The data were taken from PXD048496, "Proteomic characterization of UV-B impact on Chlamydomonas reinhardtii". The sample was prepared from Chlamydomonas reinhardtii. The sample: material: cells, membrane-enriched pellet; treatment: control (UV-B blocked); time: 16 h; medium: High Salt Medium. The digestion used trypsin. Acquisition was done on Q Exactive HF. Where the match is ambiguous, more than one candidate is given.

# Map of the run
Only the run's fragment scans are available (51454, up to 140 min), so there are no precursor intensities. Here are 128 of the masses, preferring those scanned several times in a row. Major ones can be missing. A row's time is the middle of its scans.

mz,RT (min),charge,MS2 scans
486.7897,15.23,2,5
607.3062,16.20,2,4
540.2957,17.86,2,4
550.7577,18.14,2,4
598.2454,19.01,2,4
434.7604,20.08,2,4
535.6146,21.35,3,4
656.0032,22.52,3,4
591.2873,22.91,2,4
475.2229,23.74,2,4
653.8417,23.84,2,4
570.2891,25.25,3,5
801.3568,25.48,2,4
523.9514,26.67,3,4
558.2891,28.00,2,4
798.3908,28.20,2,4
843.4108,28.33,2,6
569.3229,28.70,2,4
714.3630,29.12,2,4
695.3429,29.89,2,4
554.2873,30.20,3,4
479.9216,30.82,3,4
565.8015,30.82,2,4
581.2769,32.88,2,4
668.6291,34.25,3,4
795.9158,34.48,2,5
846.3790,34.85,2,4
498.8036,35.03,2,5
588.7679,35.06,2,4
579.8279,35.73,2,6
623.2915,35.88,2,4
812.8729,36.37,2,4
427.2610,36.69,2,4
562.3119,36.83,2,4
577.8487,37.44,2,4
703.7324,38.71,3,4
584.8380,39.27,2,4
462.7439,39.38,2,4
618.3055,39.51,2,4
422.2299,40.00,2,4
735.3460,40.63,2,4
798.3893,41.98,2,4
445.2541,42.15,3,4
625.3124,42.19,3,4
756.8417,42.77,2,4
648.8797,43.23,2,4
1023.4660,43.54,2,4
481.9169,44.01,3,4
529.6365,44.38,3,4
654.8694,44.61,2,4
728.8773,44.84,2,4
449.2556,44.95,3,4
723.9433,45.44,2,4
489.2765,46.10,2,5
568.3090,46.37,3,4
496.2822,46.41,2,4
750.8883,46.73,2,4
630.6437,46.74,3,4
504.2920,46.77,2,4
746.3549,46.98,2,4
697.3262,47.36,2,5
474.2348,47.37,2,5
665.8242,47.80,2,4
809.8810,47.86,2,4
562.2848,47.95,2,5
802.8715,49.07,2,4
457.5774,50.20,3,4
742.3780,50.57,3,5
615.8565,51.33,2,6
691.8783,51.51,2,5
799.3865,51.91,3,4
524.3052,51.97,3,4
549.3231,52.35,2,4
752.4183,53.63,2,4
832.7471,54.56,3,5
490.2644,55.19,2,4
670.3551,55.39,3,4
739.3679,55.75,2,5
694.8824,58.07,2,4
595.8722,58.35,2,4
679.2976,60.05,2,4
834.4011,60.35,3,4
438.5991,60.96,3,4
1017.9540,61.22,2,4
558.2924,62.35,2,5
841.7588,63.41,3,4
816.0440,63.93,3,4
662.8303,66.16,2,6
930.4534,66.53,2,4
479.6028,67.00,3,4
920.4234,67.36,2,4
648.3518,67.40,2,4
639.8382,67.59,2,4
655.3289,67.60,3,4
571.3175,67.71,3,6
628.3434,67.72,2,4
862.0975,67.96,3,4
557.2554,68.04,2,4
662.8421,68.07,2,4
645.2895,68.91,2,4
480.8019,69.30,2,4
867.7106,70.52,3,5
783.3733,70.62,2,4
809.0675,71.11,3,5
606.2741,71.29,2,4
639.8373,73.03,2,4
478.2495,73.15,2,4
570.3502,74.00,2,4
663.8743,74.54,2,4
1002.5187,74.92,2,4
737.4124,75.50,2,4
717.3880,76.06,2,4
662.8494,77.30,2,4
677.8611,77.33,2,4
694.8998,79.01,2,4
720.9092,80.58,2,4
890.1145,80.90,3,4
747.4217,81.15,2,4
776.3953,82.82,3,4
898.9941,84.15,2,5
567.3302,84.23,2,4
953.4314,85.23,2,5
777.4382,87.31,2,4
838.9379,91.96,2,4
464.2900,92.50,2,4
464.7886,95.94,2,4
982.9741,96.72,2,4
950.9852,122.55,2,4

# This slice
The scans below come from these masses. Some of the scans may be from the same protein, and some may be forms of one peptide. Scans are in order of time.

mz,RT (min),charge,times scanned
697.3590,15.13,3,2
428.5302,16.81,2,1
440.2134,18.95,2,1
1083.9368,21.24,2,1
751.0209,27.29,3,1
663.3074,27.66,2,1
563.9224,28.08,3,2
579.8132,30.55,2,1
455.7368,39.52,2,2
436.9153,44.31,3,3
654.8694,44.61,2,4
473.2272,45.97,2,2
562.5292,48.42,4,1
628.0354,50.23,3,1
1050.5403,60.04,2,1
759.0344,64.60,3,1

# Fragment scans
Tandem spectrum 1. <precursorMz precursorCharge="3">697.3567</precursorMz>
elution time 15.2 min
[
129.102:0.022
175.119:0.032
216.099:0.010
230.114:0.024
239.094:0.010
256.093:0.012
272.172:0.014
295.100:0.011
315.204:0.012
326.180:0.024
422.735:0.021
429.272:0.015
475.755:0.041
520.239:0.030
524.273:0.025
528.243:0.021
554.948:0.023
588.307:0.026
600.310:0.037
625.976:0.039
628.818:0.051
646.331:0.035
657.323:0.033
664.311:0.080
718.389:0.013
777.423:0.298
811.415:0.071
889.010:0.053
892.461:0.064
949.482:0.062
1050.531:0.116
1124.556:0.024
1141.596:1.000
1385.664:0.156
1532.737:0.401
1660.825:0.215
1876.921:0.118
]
Match: LTSQKFEDPAEGEEVVRR (confidence 90%)
From: H(+)-transporting two-sector ATPase (CHLRE_10g461050v5, A8I164)
Peak identities: 175.12 (y1+) | 422.74 (y7++) | 1141.60 (y10+) | 628.82 (y11++) | 1385.66 (y12+) | 1532.74 (y13+) | 1660.83 (y14+) | 625.98 (y16+++) | 216.10 (int. SQ) | 520.24 (int. KFED)

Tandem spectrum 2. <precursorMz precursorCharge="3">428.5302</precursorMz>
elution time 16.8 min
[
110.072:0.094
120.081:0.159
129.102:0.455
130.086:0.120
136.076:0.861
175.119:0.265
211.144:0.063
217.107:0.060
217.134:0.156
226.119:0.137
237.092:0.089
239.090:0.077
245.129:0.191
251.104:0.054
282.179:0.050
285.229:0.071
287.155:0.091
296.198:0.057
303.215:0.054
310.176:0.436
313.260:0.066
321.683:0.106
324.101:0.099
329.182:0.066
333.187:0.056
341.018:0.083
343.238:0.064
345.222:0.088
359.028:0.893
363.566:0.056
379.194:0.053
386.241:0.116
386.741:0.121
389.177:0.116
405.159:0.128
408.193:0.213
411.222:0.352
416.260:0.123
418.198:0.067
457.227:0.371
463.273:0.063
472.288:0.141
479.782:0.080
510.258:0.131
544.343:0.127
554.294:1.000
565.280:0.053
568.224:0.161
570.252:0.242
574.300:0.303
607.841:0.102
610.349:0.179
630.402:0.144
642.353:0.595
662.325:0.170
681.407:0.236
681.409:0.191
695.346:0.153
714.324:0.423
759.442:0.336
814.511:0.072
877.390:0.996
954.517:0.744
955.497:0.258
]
Match: YDKYC[+57.0215]PFYK (confidence 99%)
From: H(+)-transporting two-sector ATPase (CHLRE_10g461050v5, A8I164)
Peak identities: 310.18 (y2+) | 554.29 (y4+) | 714.32 (y5+) | 877.39 (y6+) | 570.25 (b4+) | 129.10 (y1-H2O+) | 130.09 (y1-NH3+) | 389.18 (b3-H2O+) | 251.10 (a2+) | 379.19 (a3+) | 405.16 (int. C[+57.0215]PF) | 120.08 (Imm-F) | 136.08 (Imm-Y)

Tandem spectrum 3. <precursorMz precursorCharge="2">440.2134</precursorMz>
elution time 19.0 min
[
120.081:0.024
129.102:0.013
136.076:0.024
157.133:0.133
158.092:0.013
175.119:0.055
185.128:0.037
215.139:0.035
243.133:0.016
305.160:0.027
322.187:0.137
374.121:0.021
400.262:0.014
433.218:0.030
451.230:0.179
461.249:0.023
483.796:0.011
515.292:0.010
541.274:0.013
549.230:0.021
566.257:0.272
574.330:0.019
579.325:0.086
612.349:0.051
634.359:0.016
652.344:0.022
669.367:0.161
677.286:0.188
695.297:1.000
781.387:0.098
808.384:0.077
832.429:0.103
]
Match: ALEDEFR (confidence 99%)
From: H(+)-transporting two-sector ATPase (CHLRE_10g461050v5, A8I164)
Peak identities: 175.12 (y1+) | 322.19 (y2+) | 451.23 (y3+) | 566.26 (y4+) | 695.30 (y5+) | 808.38 (y6+) | 185.13 (b2+) | 158.09 (y1-NH3+) | 305.16 (y2-NH3+) | 433.22 (y3-H2O+) | 549.23 (y4-NH3+) | 677.29 (y5-H2O+) | 157.13 (a2+) | 215.14 (int. LE-CO) | 243.13 (int. LE) | 374.12 (int. EDE) | 120.08 (Imm-F)

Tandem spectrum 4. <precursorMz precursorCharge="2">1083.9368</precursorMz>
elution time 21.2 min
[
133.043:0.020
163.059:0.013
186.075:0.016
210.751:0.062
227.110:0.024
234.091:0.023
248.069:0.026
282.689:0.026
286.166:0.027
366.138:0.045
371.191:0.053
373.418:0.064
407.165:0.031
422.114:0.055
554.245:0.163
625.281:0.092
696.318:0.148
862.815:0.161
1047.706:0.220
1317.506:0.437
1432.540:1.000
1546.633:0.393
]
Match: LSC[+57.0215]TC[+57.0215]LDDSTASC[+57.0215]AADYEK (confidence 90%)
From: Hydroxyproline-rich glycoprotein (CHLRE_02g089450v5, A0A2K3E152)
Peak identities: 554.25 (y4+) | 625.28 (y5+) | 696.32 (y6+) | 1432.54 (y13+) | 248.07 (int. SC[+57.0215]) | 422.11 (int. C[+57.0215]TC[+57.0215]) | 133.04 (Imm-C(cam))

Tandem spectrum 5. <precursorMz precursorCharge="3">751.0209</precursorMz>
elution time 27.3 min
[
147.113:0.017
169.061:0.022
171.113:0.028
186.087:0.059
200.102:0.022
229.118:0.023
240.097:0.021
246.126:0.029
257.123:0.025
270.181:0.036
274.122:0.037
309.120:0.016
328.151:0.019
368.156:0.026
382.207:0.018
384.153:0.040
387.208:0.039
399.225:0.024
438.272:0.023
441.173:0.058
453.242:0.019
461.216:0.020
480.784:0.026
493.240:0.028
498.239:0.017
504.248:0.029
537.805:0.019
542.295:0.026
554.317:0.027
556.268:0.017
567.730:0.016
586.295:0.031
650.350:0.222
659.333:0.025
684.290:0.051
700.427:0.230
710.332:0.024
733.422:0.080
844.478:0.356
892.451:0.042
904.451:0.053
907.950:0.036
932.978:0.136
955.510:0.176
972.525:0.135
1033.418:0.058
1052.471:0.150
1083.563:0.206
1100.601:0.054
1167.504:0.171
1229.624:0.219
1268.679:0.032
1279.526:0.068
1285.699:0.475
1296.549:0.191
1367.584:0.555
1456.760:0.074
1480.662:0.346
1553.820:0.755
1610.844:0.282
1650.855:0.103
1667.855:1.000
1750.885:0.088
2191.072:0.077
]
Match: GQAQLC[+57.0215]ILAEDC[+57.0215]NQPDYKK (confidence 99%)
From: 40S ribosomal protein S12 (CHLRE_04g214503v5, A8J9T0)
Peak identities: 147.11 (y1+) | 438.27 (y3+) | 650.35 (y5+) | 892.45 (y7+) | 1052.47 (y8+) | 1167.50 (y9+) | 1296.55 (y10+) | 1367.58 (y11+) | 684.29 (y11++) | 1480.66 (y12+) | 186.09 (b2+) | 257.12 (b3+) | 955.51 (b9+) | 1279.53 (y10-NH3+) | 169.06 (b2-NH3+) | 240.10 (b3-NH3+) | 368.16 (b4-NH3+) | 387.21 (int. LC[+57.0215]I) | 504.25 (int. PDYK)
Further peaks fit a co-eluting peptide: GLVEQQGSPTEIIK (2+), giving 171.11 (b2+) | 270.18 (b3+) | 399.23 (b4+) | 700.43 (y6+) | 844.48 (y8+)

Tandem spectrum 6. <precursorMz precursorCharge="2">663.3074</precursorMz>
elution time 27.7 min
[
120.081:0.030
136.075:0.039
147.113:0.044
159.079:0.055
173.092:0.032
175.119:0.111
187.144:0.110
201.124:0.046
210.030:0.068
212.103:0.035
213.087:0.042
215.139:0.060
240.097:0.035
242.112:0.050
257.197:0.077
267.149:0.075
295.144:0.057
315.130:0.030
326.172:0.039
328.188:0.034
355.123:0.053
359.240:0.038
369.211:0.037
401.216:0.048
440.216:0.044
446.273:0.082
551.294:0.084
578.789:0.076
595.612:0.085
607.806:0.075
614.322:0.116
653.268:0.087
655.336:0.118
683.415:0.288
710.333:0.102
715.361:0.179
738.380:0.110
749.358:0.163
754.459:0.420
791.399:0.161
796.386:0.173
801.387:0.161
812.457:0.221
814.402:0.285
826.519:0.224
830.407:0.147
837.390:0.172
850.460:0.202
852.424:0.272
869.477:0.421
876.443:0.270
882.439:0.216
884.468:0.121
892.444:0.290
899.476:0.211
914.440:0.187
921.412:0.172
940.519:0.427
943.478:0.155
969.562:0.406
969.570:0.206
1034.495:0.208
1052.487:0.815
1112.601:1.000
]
Match: LC[+57.0215]C[+57.0215]TMVDTLGR (confidence 95%)
From: Pyruvate kinase (CHLRE_06g280950v5, A0A2K3DPM5)
Peak identities: 175.12 (y1+) | 446.27 (y4+) | 791.40 (y7+) | 892.44 (y8+) | 1052.49 (y9+) | 1034.50 (y9-H2O+)

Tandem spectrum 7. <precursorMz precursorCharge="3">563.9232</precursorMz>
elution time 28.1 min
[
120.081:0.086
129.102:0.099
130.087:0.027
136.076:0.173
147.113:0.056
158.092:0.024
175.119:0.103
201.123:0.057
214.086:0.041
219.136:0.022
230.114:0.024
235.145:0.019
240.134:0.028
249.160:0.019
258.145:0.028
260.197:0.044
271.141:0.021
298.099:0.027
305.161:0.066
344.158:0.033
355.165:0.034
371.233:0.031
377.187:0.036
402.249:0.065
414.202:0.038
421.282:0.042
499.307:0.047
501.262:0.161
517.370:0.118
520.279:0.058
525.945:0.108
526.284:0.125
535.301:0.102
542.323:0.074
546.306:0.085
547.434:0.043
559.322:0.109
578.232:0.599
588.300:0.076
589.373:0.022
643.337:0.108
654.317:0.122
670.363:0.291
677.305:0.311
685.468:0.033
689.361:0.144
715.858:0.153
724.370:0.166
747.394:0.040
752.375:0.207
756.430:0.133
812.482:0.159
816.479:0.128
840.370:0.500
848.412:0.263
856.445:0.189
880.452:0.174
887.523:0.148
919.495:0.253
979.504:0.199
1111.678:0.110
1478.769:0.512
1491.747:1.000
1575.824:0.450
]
Match: YSNSDGIIYVGC[+57.0215]GER (confidence 90%)
From: H(+)-transporting two-sector ATPase (CHLRE_10g461050v5, A8I164)
Peak identities: 175.12 (y1+) | 578.23 (y5+) | 677.31 (y6+) | 840.37 (y7+) | 158.09 (y1-NH3+) | 344.16 (y3-NH3+) | 654.32 (y12-H2O++) | 136.08 (Imm-Y)

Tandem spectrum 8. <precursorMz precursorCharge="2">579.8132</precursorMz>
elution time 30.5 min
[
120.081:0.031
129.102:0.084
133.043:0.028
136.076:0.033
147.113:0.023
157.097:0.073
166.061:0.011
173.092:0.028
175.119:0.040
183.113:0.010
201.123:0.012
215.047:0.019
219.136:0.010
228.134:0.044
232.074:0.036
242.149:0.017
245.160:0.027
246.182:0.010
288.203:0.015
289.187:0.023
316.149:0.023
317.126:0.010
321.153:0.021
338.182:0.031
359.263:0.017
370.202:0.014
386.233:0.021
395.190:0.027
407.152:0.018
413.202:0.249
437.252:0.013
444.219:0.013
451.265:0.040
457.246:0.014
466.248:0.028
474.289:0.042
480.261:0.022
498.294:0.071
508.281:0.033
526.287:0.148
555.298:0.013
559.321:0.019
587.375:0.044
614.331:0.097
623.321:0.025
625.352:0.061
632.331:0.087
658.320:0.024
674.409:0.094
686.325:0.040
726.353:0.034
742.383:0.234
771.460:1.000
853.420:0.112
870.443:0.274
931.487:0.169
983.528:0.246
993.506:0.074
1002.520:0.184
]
Match: GVAC[+57.0215]PSLDIVK (confidence 99%)
From: H(+)-transporting two-sector ATPase (CHLRE_10g461050v5, A8I164)
Peak identities: 147.11 (y1+) | 246.18 (y2+) | 359.26 (y3+) | 474.29 (y4+) | 587.38 (y5+) | 674.41 (y6+) | 771.46 (y7+) | 386.23 (y7++) | 931.49 (y8+) | 466.25 (y8++) | 1002.52 (y9+) | 157.10 (b2+) | 228.13 (b3+) | 457.25 (y8-H2O++) | 129.10 (a2+) | 183.11 (int. SL-H2O) | 201.12 (int. SL) | 232.07 (int. AC[+57.0215]) | 316.15 (int. SLD) | 413.20 (int. PSLD) | 526.29 (int. PSLDI) | 625.35 (int. PSLDIV) | 133.04 (Imm-C(cam))
Further peaks fit a co-eluting peptide: TALQQYIYR (2+), giving 173.09 (b2+) | 175.12 (y1+) | 338.18 (y2+) | 451.27 (y3+) | 614.33 (y4+) | 742.38 (y5+) | 870.44 (y6+) | 983.53 (y7+)

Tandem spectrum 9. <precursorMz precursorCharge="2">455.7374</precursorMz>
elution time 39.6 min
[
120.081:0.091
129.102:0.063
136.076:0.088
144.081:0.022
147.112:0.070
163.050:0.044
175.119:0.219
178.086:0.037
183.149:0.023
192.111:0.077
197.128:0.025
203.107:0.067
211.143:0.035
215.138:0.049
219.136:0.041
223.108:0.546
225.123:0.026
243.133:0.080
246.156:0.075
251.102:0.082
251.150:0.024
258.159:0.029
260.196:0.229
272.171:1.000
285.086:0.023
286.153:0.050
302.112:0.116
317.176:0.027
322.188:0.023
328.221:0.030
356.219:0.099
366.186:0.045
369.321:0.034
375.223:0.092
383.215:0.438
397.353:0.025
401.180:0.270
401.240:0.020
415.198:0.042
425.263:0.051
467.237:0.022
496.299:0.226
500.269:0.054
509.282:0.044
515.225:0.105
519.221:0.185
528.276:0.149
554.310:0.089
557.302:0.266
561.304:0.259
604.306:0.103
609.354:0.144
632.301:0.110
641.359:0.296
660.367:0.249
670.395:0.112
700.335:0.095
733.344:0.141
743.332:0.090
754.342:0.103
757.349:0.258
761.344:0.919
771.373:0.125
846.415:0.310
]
Match: SYVWDLK (confidence 98%)
From: Hydroxyproline-rich glycoprotein (CHLRE_02g089450v5, A0A2K3E152)
Peak identities: 147.11 (y1+) | 260.20 (y2+) | 375.22 (y3+) | 561.30 (y4+) | 660.37 (y5+) | 251.10 (b2+) | 129.10 (y1-H2O+) | 223.11 (a2+) | 136.08 (Imm-Y)

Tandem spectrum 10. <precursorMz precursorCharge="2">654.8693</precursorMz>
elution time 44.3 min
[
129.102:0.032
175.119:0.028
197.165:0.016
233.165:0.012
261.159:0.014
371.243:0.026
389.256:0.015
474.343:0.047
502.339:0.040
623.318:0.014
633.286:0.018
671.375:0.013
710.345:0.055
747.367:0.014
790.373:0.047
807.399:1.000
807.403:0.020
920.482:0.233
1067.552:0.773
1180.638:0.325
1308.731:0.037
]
Match: KLFLPSGLYDR (confidence 99%)
From: Chlorophyll a-b binding protein, chloroplastic (lhcb5, Q9FEK6)
Peak identities: 175.12 (y1+) | 623.32 (y5+) | 710.35 (y6+) | 807.40 (y7+) | 920.48 (y8+) | 1067.55 (y9+) | 1180.64 (y10+) | 389.26 (b3+) | 502.34 (b4+) | 790.37 (y7-NH3+) | 371.24 (b3-H2O+) | 474.34 (a4+) | 1308.73 (prec+) | 233.17 (int. LF-CO) | 261.16 (int. LF) | 633.29 (int. PSGLYD)

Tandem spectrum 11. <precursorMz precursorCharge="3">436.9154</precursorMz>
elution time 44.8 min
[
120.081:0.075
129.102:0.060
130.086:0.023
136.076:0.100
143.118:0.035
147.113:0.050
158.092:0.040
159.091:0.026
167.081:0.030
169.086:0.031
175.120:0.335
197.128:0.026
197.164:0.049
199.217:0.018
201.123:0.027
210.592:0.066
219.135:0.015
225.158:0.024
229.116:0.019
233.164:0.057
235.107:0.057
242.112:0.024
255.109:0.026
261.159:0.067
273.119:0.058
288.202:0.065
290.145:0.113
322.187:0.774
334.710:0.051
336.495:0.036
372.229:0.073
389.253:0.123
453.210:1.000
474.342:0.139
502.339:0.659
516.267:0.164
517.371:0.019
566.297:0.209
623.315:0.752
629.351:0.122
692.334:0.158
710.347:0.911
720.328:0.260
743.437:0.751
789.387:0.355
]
Same neutral mass as scan 10, at another charge and at about the same time. Recurring here: scan 10's b3+, b4+, y1+, y5+ and y6+.
Match: KLFLPSGLYDR (confidence 99%)
From: Chlorophyll a-b binding protein, chloroplastic (lhcb5, Q9FEK6)
Peak identities: 175.12 (y1+) | 290.15 (y2+) | 453.21 (y3+) | 566.30 (y4+) | 623.32 (y5+) | 710.35 (y6+) | 389.25 (b3+) | 502.34 (b4+) | 743.44 (b7+) | 372.23 (b7++) | 158.09 (y1-NH3+) | 273.12 (y2-NH3+) | 692.33 (y6-H2O+) | 789.39 (y7-H2O+) | 225.16 (b2-NH3+) | 334.71 (b6-H2O++) | 474.34 (a4+) | 233.16 (int. LF-CO) | 242.11 (int. PSG) | 261.16 (int. LF) | 120.08 (Imm-F) | 136.08 (Imm-Y)

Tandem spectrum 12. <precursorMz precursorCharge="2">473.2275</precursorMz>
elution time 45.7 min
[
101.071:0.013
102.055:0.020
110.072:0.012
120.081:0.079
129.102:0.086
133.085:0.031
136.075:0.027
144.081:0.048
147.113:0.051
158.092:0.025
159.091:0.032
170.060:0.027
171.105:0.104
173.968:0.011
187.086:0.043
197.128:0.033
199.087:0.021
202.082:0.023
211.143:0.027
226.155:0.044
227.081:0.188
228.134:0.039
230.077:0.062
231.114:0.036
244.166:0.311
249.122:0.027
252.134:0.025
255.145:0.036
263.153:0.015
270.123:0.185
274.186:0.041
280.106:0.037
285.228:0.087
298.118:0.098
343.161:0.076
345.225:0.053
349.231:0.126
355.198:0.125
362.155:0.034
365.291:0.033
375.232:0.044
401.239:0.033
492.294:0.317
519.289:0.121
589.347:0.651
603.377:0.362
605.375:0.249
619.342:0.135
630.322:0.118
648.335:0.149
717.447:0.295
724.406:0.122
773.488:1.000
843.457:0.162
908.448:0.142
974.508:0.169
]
Match: [-17.0265]-QWEFQPK (confidence 99%)
From: H(+)-transporting two-sector ATPase (CHLRE_10g461050v5, A8I164)
Peak identities: 147.11 (y1+) | 244.17 (y2+) | 519.29 (y4+) | 648.34 (y5+) | 298.12 (b2+) | 129.10 (y1-H2O+) | 226.16 (y2-H2O+) | 355.20 (y3-NH3+) | 630.32 (y5-H2O+) | 280.11 (b2-H2O+) | 270.12 (a2+) | 101.07 (Imm-Q) | 102.06 (Imm-E) | 120.08 (Imm-F) | 159.09 (Imm-W)

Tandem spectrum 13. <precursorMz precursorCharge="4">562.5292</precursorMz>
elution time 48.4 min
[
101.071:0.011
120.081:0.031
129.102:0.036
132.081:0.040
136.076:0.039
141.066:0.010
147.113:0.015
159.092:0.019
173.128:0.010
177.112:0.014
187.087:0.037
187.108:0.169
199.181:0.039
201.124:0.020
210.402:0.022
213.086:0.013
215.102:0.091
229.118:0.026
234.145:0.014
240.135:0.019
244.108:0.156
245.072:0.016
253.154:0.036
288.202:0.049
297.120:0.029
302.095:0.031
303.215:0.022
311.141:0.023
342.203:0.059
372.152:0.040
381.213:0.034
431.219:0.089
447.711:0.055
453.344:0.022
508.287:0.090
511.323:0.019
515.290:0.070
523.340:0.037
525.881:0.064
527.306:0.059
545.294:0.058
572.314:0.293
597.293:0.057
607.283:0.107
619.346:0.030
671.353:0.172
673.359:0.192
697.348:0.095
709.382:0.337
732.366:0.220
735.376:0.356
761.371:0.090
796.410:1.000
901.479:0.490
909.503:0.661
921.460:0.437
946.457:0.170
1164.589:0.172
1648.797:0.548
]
Match: GWLGGQGGAADLDKWYGPDRK (confidence 99%)
From: Chlorophyll a-b binding protein, chloroplastic (lhcb5, Q9FEK6)
Peak identities: 147.11 (y1+) | 303.22 (y2+) | 515.29 (y4+) | 572.31 (y5+) | 735.38 (y6+) | 921.46 (y7+) | 1164.59 (y9+) | 732.37 (y12++) | 796.41 (y14++) | 1648.80 (y15+) | 244.11 (b2+) | 129.10 (y1-H2O+) | 201.12 (int. DL-CO) | 213.09 (int. PD) | 229.12 (int. DL) | 101.07 (Imm-Q) | 136.08 (Imm-Y) | 159.09 (Imm-W)

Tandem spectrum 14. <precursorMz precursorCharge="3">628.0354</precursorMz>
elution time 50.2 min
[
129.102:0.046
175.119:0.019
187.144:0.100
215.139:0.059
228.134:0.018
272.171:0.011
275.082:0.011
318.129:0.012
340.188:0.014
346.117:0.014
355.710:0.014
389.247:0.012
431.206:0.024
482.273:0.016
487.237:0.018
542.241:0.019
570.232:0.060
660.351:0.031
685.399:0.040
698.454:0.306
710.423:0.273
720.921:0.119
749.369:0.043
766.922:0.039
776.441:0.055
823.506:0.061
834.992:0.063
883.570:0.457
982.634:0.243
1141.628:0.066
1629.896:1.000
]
Match: TLVQAC[+57.0215]NLVGKPVLLTR (confidence 99%)
From: Pyruvate kinase (CHLRE_06g280950v5, A0A2K3DPM5)
Peak identities: 175.12 (y1+) | 389.25 (y3+) | 698.45 (y6+) | 883.57 (y8+) | 982.63 (y9+) | 685.40 (y12++) | 720.92 (y13++) | 215.14 (b2+) | 776.44 (y14-NH3++) | 187.14 (a2+) | 228.13 (int. VQ) | 275.08 (int. C[+57.0215]N) | 346.12 (int. AC[+57.0215]N)

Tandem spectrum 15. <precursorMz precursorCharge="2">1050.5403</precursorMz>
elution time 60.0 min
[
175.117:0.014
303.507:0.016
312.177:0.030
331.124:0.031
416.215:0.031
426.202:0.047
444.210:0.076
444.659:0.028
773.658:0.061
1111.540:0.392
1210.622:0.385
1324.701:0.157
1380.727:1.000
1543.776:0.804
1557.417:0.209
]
Match: ITGGDIYGIVNENSLIEHR (confidence 90%)
From: H(+)-transporting two-sector ATPase (CHLRE_10g461050v5, A8I164)
Peak identities: 175.12 (y1+) | 312.18 (y2+) | 1111.54 (y9+) | 1210.62 (y10+) | 1380.73 (y12+) | 1543.78 (y13+) | 444.21 (b5+) | 426.20 (b5-H2O+) | 416.22 (a5+) | 331.12 (int. ENS)

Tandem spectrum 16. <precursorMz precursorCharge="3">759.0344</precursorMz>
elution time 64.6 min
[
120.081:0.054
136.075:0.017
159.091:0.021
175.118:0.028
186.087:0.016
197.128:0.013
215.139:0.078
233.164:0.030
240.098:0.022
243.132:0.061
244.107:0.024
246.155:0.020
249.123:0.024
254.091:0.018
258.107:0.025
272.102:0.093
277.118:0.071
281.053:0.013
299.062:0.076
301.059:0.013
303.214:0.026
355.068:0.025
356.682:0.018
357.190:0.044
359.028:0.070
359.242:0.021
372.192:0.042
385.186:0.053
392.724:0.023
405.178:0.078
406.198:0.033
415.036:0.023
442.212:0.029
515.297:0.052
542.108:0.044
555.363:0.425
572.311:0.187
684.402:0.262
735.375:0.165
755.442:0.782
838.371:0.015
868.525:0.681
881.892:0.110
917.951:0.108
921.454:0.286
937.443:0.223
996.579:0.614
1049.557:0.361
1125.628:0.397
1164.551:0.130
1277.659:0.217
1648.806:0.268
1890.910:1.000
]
Relative to scan 13, the neutral mass is about 27.99 Da heavier. The peaks in common include that scan's y2+, y4+, y5+, y6+, y7+ and y15+. Shifted by that mass: scan 13's b2+ to 272.10.
Match: [+27.9949]-GWLGGQGGAADLDKWYGPDRK (confidence 85%) / other (confidence 15%)
From: Chlorophyll a-b binding protein, chloroplastic (lhcb5, Q9FEK6)
Peak identities: 303.21 (y2+) | 515.30 (y4+) | 572.31 (y5+) | 735.38 (y6+) | 921.45 (y7+) | 1049.56 (y8+) | 1277.66 (y10+) | 1648.81 (y15+) | 1890.91 (y18+) | 272.10 (b2+) | 385.19 (b3+) | 442.21 (b4+) | 937.44 (y18-NH3++) | 254.09 (b2-H2O+) | 244.11 (a2+) | 357.19 (a3+) | 186.09 (int. GQ) | 258.11 (int. AAD) | 136.08 (Imm-Y) | 159.09 (Imm-W)

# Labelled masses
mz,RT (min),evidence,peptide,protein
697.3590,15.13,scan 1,LTSQKFEDPAEGEEVVRR,H(+)-transporting two-sector ATPase (A8I164)
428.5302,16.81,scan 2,YDKYC[+57.0215]PFYK,H(+)-transporting two-sector ATPase (A8I164)
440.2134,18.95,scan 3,ALEDEFR,H(+)-transporting two-sector ATPase (A8I164)
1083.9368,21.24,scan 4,LSC[+57.0215]TC[+57.0215]LDDSTASC[+57.0215]AADYEK,Hydroxyproline-rich glycoprotein (A0A2K3E152)
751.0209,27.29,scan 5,GQAQLC[+57.0215]ILAEDC[+57.0215]NQPDYKK,40S ribosomal protein S12 (A8J9T0)
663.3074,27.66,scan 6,LC[+57.0215]C[+57.0215]TMVDTLGR,Pyruvate kinase (A0A2K3DPM5)
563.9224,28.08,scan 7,YSNSDGIIYVGC[+57.0215]GER,H(+)-transporting two-sector ATPase (A8I164)
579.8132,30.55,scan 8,GVAC[+57.0215]PSLDIVK,H(+)-transporting two-sector ATPase (A8I164)
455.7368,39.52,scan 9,SYVWDLK,Hydroxyproline-rich glycoprotein (A0A2K3E152)
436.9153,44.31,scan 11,KLFLPSGLYDR,lhcb5
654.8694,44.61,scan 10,KLFLPSGLYDR,lhcb5
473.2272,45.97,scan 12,[-17.0265]-QWEFQPK,H(+)-transporting two-sector ATPase (A8I164)
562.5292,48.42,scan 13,GWLGGQGGAADLDKWYGPDRK,lhcb5
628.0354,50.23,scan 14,TLVQAC[+57.0215]NLVGKPVLLTR,Pyruvate kinase (A0A2K3DPM5)
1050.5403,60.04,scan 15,ITGGDIYGIVNENSLIEHR,H(+)-transporting two-sector ATPase (A8I164)
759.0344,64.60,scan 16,[+27.9949]-GWLGGQGGAADLDKWYGPDRK,lhcb5

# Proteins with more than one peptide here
- Scans 1, 2, 3, 7, 8, 12 and 15: 7 peptides of H(+)-transporting two-sector ATPase (CHLRE_10g461050v5, A8I164). These scans cover residues 115-132, 140-158, 259-273, 522-530, 578-595 and 610-616 of its 616 residues.
- Scans 4 and 9: 2 peptides of Hydroxyproline-rich glycoprotein (CHLRE_02g089450v5, A0A2K3E152). These scans cover residues 54-60 and 81-99 of its 380 residues.
- Scans 6 and 14: 2 peptides of Pyruvate kinase (CHLRE_06g280950v5, A0A2K3DPM5). These scans cover residues 84-94 and 312-328 of its 732 residues.
- Scans 10, 11, 13 and 16: 2 peptides of Chlorophyll a-b binding protein, chloroplastic (lhcb5, Q9FEK6). These scans cover residues 38-68 of its 289 residues.